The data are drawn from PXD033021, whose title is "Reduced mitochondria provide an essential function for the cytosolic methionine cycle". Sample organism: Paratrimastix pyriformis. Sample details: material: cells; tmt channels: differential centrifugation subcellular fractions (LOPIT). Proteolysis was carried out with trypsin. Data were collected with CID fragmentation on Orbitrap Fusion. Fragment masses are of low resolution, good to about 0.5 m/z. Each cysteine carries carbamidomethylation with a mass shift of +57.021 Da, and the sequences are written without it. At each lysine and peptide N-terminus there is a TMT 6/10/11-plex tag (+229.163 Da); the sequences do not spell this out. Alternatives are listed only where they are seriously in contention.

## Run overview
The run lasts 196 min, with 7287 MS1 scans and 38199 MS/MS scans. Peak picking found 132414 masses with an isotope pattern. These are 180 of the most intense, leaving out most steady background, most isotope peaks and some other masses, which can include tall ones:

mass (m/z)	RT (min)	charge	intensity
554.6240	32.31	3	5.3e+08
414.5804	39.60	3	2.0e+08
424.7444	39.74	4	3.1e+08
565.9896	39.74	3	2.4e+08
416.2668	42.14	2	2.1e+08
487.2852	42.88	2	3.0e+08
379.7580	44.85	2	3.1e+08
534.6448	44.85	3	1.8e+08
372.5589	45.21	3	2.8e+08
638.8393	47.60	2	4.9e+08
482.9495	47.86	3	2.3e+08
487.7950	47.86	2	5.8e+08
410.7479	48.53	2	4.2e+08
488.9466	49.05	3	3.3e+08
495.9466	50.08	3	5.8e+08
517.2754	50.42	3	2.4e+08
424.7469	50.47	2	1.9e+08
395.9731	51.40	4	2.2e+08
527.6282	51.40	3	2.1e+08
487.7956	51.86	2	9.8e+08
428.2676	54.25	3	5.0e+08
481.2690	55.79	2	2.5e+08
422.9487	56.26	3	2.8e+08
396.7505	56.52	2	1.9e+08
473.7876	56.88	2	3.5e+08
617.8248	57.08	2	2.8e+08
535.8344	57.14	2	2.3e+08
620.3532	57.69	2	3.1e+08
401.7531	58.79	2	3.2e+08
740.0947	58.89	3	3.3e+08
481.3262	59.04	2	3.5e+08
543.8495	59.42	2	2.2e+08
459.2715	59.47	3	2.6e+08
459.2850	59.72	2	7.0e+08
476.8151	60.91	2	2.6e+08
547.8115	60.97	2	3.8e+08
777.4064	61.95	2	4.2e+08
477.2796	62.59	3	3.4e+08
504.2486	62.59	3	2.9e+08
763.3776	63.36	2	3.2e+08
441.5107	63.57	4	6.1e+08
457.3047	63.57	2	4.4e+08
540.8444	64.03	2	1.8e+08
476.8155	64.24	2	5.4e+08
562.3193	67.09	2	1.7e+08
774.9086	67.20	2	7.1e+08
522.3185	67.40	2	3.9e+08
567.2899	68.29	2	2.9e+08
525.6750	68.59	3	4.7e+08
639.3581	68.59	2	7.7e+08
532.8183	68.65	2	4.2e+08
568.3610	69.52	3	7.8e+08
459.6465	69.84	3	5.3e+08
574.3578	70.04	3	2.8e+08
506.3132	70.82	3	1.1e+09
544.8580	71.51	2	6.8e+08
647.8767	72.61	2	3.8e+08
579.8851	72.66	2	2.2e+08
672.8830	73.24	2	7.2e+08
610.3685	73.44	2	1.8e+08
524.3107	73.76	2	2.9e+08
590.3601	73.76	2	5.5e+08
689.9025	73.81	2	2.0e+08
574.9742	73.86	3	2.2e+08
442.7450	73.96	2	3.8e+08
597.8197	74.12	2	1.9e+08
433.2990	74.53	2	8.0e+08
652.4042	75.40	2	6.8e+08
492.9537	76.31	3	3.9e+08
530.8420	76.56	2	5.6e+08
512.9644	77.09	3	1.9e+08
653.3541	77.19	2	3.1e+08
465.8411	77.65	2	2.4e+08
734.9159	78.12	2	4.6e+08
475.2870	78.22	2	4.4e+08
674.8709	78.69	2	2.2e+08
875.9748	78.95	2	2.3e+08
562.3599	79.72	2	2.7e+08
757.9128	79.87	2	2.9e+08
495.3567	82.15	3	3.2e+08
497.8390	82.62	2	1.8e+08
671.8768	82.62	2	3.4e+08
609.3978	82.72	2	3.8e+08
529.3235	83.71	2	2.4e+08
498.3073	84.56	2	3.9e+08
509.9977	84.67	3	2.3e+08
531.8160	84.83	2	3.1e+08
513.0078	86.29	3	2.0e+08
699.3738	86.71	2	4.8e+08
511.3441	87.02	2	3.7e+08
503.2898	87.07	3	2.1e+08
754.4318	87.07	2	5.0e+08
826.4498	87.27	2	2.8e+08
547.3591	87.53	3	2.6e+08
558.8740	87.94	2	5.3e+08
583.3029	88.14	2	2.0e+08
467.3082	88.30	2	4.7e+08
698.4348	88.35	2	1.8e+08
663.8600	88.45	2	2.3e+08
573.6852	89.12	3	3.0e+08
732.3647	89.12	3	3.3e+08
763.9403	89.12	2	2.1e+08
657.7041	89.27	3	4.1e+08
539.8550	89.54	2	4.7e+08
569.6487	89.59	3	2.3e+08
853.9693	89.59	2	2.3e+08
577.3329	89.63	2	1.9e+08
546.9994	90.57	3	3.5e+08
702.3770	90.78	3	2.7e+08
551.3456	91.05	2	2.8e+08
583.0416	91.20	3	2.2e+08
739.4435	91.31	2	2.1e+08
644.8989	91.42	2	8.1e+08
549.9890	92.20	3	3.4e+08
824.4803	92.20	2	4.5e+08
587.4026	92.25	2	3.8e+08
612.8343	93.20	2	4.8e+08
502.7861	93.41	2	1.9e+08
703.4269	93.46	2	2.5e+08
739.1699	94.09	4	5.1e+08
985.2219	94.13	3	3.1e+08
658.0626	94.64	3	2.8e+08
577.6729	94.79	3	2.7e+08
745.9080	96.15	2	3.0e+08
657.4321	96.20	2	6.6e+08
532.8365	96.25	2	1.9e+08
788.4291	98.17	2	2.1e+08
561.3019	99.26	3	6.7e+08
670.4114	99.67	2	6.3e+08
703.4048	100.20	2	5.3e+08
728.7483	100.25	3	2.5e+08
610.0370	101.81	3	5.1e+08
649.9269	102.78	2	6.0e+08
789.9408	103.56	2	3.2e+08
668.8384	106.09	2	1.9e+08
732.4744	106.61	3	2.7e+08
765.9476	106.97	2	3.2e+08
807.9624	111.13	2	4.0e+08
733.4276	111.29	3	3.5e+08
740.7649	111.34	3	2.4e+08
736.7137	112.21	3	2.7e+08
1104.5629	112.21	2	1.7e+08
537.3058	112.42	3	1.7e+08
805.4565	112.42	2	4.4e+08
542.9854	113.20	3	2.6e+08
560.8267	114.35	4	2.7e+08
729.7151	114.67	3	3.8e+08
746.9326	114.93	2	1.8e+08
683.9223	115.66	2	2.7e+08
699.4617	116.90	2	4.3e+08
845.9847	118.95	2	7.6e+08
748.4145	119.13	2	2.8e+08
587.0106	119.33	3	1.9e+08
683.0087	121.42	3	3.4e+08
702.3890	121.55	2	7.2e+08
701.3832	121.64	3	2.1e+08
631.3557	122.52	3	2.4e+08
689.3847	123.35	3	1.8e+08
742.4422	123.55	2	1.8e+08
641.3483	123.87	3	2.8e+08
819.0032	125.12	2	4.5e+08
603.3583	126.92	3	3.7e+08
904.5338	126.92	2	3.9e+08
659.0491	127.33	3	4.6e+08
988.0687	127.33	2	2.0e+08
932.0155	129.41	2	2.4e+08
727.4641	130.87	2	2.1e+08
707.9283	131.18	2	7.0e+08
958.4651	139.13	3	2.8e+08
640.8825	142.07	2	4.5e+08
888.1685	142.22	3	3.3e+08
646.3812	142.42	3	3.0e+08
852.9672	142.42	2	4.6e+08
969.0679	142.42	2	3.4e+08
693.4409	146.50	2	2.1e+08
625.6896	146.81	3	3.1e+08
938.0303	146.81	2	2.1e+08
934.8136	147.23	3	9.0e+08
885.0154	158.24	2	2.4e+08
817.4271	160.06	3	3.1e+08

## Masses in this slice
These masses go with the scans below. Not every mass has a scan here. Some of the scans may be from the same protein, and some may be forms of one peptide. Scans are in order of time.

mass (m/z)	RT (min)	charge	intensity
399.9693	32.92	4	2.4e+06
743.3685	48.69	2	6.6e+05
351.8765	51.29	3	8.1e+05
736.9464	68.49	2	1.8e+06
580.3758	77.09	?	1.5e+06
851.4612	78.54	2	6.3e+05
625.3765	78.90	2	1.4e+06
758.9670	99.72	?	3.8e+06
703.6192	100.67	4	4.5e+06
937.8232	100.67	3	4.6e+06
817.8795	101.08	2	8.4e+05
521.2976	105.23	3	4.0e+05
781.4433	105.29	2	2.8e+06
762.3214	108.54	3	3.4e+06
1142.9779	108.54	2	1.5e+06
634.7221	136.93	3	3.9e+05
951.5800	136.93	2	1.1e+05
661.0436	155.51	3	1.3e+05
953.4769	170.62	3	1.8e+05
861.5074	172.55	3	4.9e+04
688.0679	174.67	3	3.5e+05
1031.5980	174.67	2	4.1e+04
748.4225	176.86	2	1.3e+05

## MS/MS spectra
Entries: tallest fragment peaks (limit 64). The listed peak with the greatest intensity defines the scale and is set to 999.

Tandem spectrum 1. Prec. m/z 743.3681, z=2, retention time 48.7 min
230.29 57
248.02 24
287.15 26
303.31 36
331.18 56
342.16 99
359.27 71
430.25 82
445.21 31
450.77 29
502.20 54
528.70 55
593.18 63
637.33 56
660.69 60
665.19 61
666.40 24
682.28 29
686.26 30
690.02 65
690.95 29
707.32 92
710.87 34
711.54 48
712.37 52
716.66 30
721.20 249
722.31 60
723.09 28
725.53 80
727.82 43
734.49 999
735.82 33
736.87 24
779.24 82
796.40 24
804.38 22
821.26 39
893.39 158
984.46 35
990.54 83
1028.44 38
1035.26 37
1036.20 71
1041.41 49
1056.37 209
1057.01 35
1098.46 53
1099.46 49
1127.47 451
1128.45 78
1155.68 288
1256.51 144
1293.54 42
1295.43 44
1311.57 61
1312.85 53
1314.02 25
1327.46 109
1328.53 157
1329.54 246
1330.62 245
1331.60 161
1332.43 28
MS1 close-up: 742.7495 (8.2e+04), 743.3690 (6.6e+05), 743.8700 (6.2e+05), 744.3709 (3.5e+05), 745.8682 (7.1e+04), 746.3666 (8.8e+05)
Fragment matches: y3 359.27; y4 430.25; y5 593.18; y6 707.32; y7 821.26; y8 984.46; y9 1041.41; y10 1098.46; y11 1155.68; b1 331.18; b3 445.21; b4 502.20; b5 665.19; b6 779.24; b7 893.39; b8 1056.37; b9 1127.47; b11 1311.57; y3-NH3 342.16; y7-NH3 804.38; b11-H2O 1293.54; a1 303.31; a5 637.33; a8 1028.44; precursor-H2O++ 734.49; b9 iso1 1128.45
Peptide: TGGGYNNYAPSR (confident)
From: Uncharacterized protein (PAPYR_1209, A0ABQ8USE7)

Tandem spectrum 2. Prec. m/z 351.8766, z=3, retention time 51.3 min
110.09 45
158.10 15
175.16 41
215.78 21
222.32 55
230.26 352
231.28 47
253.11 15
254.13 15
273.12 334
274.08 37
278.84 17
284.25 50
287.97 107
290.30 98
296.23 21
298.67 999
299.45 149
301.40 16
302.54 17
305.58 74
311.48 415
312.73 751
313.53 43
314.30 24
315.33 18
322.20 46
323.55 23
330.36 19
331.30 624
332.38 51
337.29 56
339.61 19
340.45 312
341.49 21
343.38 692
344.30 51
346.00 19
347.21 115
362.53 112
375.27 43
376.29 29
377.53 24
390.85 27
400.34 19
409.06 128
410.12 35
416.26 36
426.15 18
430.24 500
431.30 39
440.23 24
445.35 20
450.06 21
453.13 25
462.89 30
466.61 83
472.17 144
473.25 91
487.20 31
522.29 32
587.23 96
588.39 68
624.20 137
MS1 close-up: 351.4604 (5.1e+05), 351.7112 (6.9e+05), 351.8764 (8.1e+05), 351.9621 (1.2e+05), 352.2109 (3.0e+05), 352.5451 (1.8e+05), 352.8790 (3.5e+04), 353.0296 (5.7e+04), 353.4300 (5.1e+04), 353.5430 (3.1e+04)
Fragment matches: y1 175.16; y3 331.30; y4 430.24; y4++ 215.78; y5++ 284.25; b2 487.20; b3 624.20; b3++ 312.73; b4++ 362.53; b5++ 390.85; b6++ 440.23; a1 273.12; H immonium 110.09; y4 iso1 431.30
Peptide: AWHVGVR (fairly confident)
From: a variant or close relative of Glycylpeptide N-tetradecanoyltransferase (PAPYR_2788, A0ABQ8UR11)

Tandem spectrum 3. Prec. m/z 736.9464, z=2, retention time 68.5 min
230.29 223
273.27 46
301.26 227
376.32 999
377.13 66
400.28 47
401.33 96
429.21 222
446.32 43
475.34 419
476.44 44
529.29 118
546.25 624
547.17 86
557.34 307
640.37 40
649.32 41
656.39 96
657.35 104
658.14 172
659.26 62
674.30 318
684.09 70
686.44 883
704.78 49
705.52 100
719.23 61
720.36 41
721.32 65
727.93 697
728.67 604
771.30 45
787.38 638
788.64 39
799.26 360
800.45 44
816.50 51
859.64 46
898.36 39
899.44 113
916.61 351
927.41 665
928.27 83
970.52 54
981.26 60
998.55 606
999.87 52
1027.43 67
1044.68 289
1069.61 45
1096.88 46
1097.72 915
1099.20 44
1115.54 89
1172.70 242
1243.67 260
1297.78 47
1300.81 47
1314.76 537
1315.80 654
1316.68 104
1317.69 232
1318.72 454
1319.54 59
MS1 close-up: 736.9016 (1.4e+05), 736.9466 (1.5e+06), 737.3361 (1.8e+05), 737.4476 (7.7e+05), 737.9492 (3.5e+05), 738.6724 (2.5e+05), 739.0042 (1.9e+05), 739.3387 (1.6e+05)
Fragment matches: y1 376.32; y2 475.34; y3 546.25; y4 674.30; y5 787.38; y6 916.61; y7 1044.68; y8 1172.70; b1 301.26; b2 429.21; b3 557.34; b4 686.44; b5 799.26; b6 927.41; b7 998.55; b8 1097.72; y4-H2O 656.39; y4-NH3 657.35; a1 273.27; a2 401.33; a7 970.52; a8 1069.61; a3 or y3-NH3 529.29; a6 or y6-NH3 899.44; precursor-H2O++ 727.93; y1 iso1 377.13; y2 iso1 476.44; y3 iso1 547.17; b5 iso1 800.45; b6 iso1 928.27
Peptide: AQQELQAVK (confident)
From: Uncharacterized protein (PAPYR_11871, A0ABQ8U8E3)

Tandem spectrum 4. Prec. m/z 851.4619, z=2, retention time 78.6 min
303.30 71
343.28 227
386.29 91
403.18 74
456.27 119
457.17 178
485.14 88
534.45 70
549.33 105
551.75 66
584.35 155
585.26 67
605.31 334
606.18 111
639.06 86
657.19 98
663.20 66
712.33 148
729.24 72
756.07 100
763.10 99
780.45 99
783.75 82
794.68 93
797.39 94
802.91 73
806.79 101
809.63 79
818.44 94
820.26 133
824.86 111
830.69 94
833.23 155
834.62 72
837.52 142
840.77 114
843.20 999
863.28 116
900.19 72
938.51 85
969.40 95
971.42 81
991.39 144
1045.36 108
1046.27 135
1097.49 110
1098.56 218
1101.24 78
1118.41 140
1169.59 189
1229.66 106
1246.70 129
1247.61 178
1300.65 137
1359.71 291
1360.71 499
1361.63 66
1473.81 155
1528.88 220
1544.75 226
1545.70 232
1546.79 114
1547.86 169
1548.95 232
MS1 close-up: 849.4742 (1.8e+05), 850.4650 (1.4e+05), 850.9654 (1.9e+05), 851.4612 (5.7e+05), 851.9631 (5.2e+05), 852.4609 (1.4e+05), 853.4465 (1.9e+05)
Fragment matches: y3 403.18; y4 534.45; y5 605.31; y9 1118.41; y10 1246.70; y11 1359.71; b1 343.28; b2 456.27; b3 584.35; b4 712.33; b5 840.77; b7 1097.49; y3-NH3 386.29; y10-NH3 1229.66; b3 iso1 585.26; y5 iso1 606.18
Peptide: ILQQQQEAMVER (confident)
From: Glycylpeptide N-tetradecanoyltransferase (PAPYR_2788, A0ABQ8UR11)

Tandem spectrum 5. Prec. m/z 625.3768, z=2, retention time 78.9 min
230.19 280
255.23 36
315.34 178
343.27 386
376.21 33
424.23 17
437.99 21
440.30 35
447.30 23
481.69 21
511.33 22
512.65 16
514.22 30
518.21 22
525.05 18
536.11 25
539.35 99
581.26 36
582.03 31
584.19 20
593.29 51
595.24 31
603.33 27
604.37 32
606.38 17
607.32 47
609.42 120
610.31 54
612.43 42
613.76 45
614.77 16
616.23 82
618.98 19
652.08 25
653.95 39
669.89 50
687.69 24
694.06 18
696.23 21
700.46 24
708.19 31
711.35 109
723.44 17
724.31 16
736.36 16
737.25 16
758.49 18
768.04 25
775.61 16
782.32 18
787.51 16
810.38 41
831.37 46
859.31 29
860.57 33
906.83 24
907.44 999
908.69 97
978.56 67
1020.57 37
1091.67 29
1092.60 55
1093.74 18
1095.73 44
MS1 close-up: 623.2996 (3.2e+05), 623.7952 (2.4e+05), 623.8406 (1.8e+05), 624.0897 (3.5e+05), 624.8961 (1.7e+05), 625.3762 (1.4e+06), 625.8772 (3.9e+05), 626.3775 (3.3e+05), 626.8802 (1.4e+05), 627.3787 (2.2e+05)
Fragment matches: y7 711.35; y9 907.44; b3 539.35; b5 723.44; b8 978.56; a1 315.34; a3 511.33; b1 or y3 343.27; precursor-H2O++ 616.23
Peptide: LPVPSSPAPR (confident)
From: Uncharacterized protein (PAPYR_11871, A0ABQ8U8E3)

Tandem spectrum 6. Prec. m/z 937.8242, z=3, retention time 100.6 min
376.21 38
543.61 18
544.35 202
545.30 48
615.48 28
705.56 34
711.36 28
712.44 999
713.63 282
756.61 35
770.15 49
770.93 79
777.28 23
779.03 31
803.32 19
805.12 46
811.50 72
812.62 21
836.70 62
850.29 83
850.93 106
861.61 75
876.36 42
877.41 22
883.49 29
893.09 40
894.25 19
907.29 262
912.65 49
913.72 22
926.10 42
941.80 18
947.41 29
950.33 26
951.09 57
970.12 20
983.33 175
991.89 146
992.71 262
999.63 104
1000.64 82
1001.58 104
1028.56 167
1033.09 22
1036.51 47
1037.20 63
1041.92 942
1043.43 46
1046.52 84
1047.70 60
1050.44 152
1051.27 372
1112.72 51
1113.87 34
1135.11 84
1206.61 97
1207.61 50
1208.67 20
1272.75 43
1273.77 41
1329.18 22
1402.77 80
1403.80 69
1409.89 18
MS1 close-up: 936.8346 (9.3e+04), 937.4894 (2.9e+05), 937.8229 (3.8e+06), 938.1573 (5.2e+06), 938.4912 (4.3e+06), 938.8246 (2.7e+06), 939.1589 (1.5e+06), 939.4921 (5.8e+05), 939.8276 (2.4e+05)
Fragment matches: y1 376.21; y3 544.35; y4 615.48; y5 712.44; y6 811.50; y7 912.65; y8 999.63; y9 1112.72; y10 1272.75; y11 1409.89; y11++ 705.56; y14++ 883.49; b5 777.28; b6 876.36; b7 947.41; b8 1046.52; b9 1206.61; b11 1402.77; b13++ 850.29; b14++ 907.29; b17++ 1050.44; b8-H2O 1028.56; b16-H2O++ 991.89; y3 iso1 545.30; y5 iso1 713.63; y6 iso1 812.62; b6 iso1 877.41; y7 iso1 913.72; y8 iso1 1000.64; b8 iso1 1047.70; y9 iso1 1113.87; b9 iso1 1207.61; y10 iso1 1273.77; b11 iso1 1403.80
Peptide: GCGLCVAVCPVHCISTVPAPAK (confident)
From: dihydropyrimidine dehydrogenase (NADP(+)) (PAPYR_2780, A0ABQ8UP25)

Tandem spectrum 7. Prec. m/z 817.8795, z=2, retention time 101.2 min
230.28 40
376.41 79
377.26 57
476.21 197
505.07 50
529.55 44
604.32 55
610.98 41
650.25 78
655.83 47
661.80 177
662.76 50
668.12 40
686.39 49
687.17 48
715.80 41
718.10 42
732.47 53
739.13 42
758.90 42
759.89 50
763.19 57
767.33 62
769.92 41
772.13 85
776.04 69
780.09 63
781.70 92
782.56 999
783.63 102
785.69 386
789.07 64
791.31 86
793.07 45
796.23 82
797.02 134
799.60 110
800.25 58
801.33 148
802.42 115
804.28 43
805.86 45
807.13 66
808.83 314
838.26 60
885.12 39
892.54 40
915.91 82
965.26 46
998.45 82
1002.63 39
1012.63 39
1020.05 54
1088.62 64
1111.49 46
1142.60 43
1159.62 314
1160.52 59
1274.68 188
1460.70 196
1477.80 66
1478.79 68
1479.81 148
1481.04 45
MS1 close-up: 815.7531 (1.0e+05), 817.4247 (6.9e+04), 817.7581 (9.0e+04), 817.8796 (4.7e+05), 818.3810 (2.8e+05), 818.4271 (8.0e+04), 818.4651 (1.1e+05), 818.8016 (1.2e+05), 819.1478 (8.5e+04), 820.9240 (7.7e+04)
Fragment matches: y9 1088.62; y10 1159.62; y11 1274.68; b2 476.21; b4 604.32; b5 767.33; b6 838.26; b7 998.45; b8 1111.49; b11 1460.70; y10-NH3 1142.60; precursor-H2O++ 808.83; y10 iso1 1160.52
Peptide: MDAGYACISFDR (confident)
From: dihydropyrimidine dehydrogenase (NADP(+)) (PAPYR_2780, A0ABQ8UP25)

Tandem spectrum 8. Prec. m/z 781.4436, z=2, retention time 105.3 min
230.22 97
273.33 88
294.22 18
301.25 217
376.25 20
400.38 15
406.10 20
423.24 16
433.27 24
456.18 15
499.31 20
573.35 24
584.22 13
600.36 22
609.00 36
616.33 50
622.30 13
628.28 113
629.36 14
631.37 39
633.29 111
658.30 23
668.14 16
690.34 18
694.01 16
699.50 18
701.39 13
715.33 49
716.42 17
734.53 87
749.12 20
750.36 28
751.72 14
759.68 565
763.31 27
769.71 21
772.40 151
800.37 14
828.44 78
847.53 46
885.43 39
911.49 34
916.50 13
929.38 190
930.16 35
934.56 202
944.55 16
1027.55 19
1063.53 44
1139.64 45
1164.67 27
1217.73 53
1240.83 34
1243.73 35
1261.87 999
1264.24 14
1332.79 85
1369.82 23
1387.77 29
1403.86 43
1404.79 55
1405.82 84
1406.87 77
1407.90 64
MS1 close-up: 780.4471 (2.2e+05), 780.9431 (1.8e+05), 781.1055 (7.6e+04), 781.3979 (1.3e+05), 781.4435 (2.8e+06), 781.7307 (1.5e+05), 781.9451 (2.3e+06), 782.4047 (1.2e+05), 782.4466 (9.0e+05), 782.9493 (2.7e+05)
Fragment matches: y3 423.24; y5 633.29; y6 734.53; y7 847.53; y8 934.56; y9 1063.53; y10 1164.67; y11 1261.87; y11++ 631.37; b1 301.25; b3 499.31; b4 628.28; b5 715.33; b6 828.44; b7 929.38; b9 1139.64; b10 1240.83; b11 1387.77; y5-NH3 616.33; y11-H2O 1243.73; b7-H2O 911.49; b11-H2O 1369.82; a1 273.33; a4 600.36; precursor-H2O++ 772.40; b4 iso1 629.36
Peptide: APTESLTPLTFR (confident)
From: Uncharacterized protein (PAPYR_1209, A0ABQ8USE7)

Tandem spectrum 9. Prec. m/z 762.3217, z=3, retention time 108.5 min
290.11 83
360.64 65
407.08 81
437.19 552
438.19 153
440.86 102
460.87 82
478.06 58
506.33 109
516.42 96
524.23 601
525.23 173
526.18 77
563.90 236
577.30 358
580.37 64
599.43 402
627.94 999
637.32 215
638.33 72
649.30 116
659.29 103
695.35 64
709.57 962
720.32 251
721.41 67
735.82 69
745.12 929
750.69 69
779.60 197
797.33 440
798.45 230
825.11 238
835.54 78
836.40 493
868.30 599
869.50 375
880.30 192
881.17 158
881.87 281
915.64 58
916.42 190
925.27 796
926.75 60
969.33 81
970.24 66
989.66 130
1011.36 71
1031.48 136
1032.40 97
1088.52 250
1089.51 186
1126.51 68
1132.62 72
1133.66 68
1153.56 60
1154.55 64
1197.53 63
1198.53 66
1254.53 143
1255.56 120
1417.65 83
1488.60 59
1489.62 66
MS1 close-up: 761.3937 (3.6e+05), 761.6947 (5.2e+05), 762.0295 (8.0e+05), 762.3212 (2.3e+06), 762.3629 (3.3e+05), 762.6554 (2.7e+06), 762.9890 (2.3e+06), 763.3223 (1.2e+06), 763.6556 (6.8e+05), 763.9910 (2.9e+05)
Compared with scan 7, the neutral mass is about 650.20 Da heavier. The peaks in common include scan 7's y9. Shifted by that mass: that scan's b2 to 1126.51 (b7 here), b4 to 1254.53 (b9 here), b5 to 1417.65 (b10 here), b6 to 1488.60 (b11 here).
Fragment matches: y2 290.11; y3 437.19; y4 524.23; y5 637.32; y6 797.33; y7 868.30; y8 1031.48; y8++ 516.42; y9 1088.52; y10++ 580.37; b3 649.30; b4 720.32; b4++ 360.64; b5 880.30; b5++ 440.86; b6 1011.36; b7 1126.51; b7++ 563.90; b8 1197.53; b8++ 599.43; b9 1254.53; b9++ 627.94; b10 1417.65; b10++ 709.57; b11 1488.60; b11++ 745.12; b12++ 825.11; b14++ 925.27; b11-H2O++ 735.82; b15-H2O++ 989.66; b6++ or y4-H2O 506.33; y3 iso1 438.19; y4 iso1 525.23; y5 iso1 638.33; b4 iso1 721.41; y6 iso1 798.45; y8 iso1 1032.40; y9 iso1 1089.51; b9 iso1 1255.56; b11 iso1 1489.62
Peptide: CQMACMDAGYACISFDR (confident)
From: dihydropyrimidine dehydrogenase (NADP(+)) (PAPYR_2780, A0ABQ8UP25)

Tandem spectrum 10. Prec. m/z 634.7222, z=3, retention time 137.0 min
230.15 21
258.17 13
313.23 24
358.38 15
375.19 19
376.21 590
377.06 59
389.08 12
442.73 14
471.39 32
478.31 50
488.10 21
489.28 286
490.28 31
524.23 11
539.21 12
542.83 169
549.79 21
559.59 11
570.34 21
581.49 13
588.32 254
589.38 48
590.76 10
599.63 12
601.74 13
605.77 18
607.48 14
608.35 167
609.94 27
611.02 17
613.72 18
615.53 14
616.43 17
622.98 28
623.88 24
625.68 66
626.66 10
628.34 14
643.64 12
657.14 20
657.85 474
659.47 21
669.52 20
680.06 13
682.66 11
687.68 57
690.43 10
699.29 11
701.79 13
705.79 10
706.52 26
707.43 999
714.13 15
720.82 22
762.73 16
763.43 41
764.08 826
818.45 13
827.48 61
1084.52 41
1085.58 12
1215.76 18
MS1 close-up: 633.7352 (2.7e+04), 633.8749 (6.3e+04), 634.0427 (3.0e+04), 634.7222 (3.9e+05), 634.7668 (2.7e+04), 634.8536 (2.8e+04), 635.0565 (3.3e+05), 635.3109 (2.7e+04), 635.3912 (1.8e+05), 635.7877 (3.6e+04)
Fragment matches: y1 376.21; y2 489.28; y3 588.32; b6 827.48; b8++ 478.31; b9 1084.52; b9++ 542.83; b10++ 608.35; b11++ 657.85; b12++ 707.43; b13++ 764.08; y2-H2O 471.39; y3-H2O 570.34; y1 iso1 377.06; y2 iso1 490.28; y3 iso1 589.38; b9 iso1 1085.58
Peptide: QSVLGIGAEMVVLK (confident)
From: Uncharacterized protein (PAPYR_11871, A0ABQ8U8E3)

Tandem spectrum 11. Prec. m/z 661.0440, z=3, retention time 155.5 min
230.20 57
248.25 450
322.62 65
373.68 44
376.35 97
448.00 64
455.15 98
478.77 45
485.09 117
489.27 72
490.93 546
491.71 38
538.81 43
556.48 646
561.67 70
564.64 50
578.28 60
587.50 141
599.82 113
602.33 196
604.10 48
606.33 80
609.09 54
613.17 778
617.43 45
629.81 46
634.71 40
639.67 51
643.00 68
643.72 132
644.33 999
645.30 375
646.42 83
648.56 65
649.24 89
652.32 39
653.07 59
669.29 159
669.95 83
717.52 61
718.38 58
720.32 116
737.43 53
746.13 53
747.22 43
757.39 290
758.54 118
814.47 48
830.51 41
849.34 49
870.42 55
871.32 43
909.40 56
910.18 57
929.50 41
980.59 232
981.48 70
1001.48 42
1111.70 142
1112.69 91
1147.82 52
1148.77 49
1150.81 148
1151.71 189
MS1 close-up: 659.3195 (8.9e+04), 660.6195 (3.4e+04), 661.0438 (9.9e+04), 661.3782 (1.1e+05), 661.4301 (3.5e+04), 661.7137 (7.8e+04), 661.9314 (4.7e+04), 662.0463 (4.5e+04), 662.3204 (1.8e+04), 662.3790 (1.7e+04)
Fragment matches: y6 644.33; y7 757.39; y9 1001.48; b5 909.40; b6 980.59; b6++ 490.93; b7 1111.70; b7++ 556.48; b8++ 613.17; b9++ 669.29; y6 iso1 645.30; y7 iso1 758.54; b6 iso1 981.48; b7 iso1 1112.69
Peptide: LQQFYAMILPVTATR (confident)
From: Exportin-T (PAPYR_692, A0ABQ8UUZ4)

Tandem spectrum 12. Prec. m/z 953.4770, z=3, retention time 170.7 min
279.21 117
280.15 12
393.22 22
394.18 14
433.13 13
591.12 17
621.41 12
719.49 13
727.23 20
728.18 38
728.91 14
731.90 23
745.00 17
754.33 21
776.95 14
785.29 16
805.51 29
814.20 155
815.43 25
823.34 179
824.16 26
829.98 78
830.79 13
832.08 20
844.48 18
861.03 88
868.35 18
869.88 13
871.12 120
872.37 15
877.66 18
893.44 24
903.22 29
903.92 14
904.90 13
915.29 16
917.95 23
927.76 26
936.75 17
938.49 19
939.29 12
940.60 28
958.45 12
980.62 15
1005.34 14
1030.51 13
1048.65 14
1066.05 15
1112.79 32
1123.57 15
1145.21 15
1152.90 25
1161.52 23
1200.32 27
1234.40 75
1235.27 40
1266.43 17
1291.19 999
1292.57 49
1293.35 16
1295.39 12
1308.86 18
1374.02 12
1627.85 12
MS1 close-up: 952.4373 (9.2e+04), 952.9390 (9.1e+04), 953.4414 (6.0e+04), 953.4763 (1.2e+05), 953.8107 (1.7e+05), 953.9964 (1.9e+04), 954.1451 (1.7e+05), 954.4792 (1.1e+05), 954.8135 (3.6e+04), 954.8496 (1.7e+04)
Fragment matches: none
Peptide: no peptide assigned

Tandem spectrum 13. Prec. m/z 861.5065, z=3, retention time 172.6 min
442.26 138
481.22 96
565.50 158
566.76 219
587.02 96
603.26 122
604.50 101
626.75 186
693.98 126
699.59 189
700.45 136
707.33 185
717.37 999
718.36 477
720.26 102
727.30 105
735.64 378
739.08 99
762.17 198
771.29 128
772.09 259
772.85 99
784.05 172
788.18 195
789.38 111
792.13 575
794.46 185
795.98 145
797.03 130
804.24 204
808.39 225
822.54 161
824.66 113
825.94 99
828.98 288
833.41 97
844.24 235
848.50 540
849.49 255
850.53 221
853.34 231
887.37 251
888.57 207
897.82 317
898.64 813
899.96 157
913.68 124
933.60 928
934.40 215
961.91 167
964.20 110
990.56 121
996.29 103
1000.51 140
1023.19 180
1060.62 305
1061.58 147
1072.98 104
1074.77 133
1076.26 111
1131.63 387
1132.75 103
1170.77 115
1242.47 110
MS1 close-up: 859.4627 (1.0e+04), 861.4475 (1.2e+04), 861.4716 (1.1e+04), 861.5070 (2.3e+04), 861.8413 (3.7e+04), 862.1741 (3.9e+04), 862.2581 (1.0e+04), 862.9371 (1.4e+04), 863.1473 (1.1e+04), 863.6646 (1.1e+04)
Fragment matches: y5 603.26; y6 717.37; y7 788.18; y8 887.37; y9 1000.51; y11 1170.77; b7 833.41; b10 1060.62; b15++ 735.64; b16++ 792.13; b17++ 848.50; b18++ 897.82; b19++ 933.60; b20++ 990.56; b22++ 1074.77; y7-NH3 771.29; y15++ or b6 762.17; b11 or b23++ 1131.63; y6 iso1 718.36; b10 iso1 1061.58
Peptide: SVAFAGAGAVAPLAGILVANPAIFR (fairly confident)
From: Uncharacterized protein (PAPYR_3905, A0ABQ8USY1)

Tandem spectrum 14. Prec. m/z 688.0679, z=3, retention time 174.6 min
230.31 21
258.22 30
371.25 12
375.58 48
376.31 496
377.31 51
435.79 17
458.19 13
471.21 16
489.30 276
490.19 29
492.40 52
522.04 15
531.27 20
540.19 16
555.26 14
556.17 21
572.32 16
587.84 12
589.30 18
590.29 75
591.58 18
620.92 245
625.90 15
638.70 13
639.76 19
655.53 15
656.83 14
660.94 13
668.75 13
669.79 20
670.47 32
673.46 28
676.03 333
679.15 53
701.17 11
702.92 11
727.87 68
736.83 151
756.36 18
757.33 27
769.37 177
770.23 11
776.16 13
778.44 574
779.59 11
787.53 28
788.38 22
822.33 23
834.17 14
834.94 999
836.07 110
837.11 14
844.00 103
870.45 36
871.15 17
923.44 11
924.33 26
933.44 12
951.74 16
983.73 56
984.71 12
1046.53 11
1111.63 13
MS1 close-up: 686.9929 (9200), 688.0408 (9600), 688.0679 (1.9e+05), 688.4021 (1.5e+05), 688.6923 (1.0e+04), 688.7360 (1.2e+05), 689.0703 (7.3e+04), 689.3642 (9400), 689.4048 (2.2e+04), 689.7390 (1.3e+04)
Fragment matches: y1 376.31; y2 489.30; y3 590.29; y5 822.33; b5 757.33; b6 870.45; b7 983.73; b7++ 492.40; b8++ 556.17; b9++ 620.92; b11++ 736.83; b12++ 787.53; y4-H2O 673.46; b11-H2O++ 727.87; b12-H2O++ 778.44; b13-H2O++ 834.94; y1 iso1 377.31; y2 iso1 490.19; b7 iso1 984.71
Peptide: EVVEALIQEMTTLK (confident)
From: Uncharacterized protein (PAPYR_4467, A0ABQ8UMB7)

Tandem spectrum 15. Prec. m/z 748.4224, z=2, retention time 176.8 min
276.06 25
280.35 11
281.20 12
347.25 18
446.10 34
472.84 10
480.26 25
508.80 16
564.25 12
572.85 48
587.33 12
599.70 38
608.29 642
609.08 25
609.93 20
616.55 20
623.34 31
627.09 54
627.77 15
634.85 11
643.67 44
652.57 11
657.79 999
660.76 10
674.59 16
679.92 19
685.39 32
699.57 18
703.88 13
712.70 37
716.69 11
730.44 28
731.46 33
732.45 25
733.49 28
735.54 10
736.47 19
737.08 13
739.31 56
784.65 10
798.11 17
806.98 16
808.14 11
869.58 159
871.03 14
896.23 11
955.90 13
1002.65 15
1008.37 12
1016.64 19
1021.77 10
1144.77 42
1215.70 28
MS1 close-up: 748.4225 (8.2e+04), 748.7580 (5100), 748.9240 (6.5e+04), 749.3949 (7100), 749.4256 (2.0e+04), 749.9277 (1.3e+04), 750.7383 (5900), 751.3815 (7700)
Fragment matches: y2 281.20; y4 480.26; b6 869.58; b7 1016.64; b8 1144.77; b9 1215.70
Peptide: INLEGIFQAVY (fairly confident)
From: Glycylpeptide N-tetradecanoyltransferase (PAPYR_2788, A0ABQ8UR11)

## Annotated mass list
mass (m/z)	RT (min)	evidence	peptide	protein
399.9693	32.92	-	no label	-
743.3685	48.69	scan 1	TGGGYNNYAPSR	Uncharacterized protein (A0ABQ8USE7)
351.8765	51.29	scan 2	AWHVGVR	a variant or close relative of Glycylpeptide N-tetradecanoyltransferase (A0ABQ8UR11)
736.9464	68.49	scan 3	AQQELQAVK	Uncharacterized protein (A0ABQ8U8E3)
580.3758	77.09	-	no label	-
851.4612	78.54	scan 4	ILQQQQEAMVER	Glycylpeptide N-tetradecanoyltransferase (A0ABQ8UR11)
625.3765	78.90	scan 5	LPVPSSPAPR	Uncharacterized protein (A0ABQ8U8E3)
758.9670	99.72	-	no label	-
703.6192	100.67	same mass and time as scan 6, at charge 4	GCGLCVAVCPVHCISTVPAPAK	dihydropyrimidine dehydrogenase (NADP(+)) (A0ABQ8UP25)
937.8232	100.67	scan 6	GCGLCVAVCPVHCISTVPAPAK	dihydropyrimidine dehydrogenase (NADP(+)) (A0ABQ8UP25)
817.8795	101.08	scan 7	MDAGYACISFDR	dihydropyrimidine dehydrogenase (NADP(+)) (A0ABQ8UP25)
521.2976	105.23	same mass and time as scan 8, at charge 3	APTESLTPLTFR	Uncharacterized protein (A0ABQ8USE7)
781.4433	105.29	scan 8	APTESLTPLTFR	Uncharacterized protein (A0ABQ8USE7)
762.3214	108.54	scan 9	CQMACMDAGYACISFDR	dihydropyrimidine dehydrogenase (NADP(+)) (A0ABQ8UP25)
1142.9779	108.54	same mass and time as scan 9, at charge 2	CQMACMDAGYACISFDR	dihydropyrimidine dehydrogenase (NADP(+)) (A0ABQ8UP25)
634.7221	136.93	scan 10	QSVLGIGAEMVVLK	Uncharacterized protein (A0ABQ8U8E3)
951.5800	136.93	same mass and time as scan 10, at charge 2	QSVLGIGAEMVVLK	Uncharacterized protein (A0ABQ8U8E3)
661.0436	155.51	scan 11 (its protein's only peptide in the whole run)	LQQFYAMILPVTATR	Exportin-T (A0ABQ8UUZ4) (rests on one peptide)
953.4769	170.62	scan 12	no label	-
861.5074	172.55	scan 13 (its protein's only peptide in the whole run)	SVAFAGAGAVAPLAGILVANPAIFR	Uncharacterized protein (A0ABQ8USY1) (rests on one peptide)
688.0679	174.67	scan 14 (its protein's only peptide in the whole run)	EVVEALIQEMTTLK	Uncharacterized protein (A0ABQ8UMB7) (rests on one peptide)
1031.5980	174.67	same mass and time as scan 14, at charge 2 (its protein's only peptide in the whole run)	EVVEALIQEMTTLK	Uncharacterized protein (A0ABQ8UMB7) (rests on one peptide)
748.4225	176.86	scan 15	INLEGIFQAVY	Glycylpeptide N-tetradecanoyltransferase (A0ABQ8UR11)

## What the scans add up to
- Scans 1 and 8: 2 peptides of Uncharacterized protein (PAPYR_1209, A0ABQ8USE7). These scans cover residues 35-46 and 61-72 of its 109 residues.
- Scans 2, 4 and 15: 3 peptides of Glycylpeptide N-tetradecanoyltransferase (PAPYR_2788, A0ABQ8UR11) or of its close relatives.
- Scans 3, 5 and 10: 3 peptides of Uncharacterized protein (PAPYR_11871, A0ABQ8U8E3). These scans cover residues 399-407, 1040-1053 and 1281-1290 of its 1566 residues.
- Scans 6, 7 and 9: 3 peptides of dihydropyrimidine dehydrogenase (NADP(+)) (PAPYR_2780, A0ABQ8UP25). These scans cover residues 999-1015 and 1028-1049 of its 1051 residues.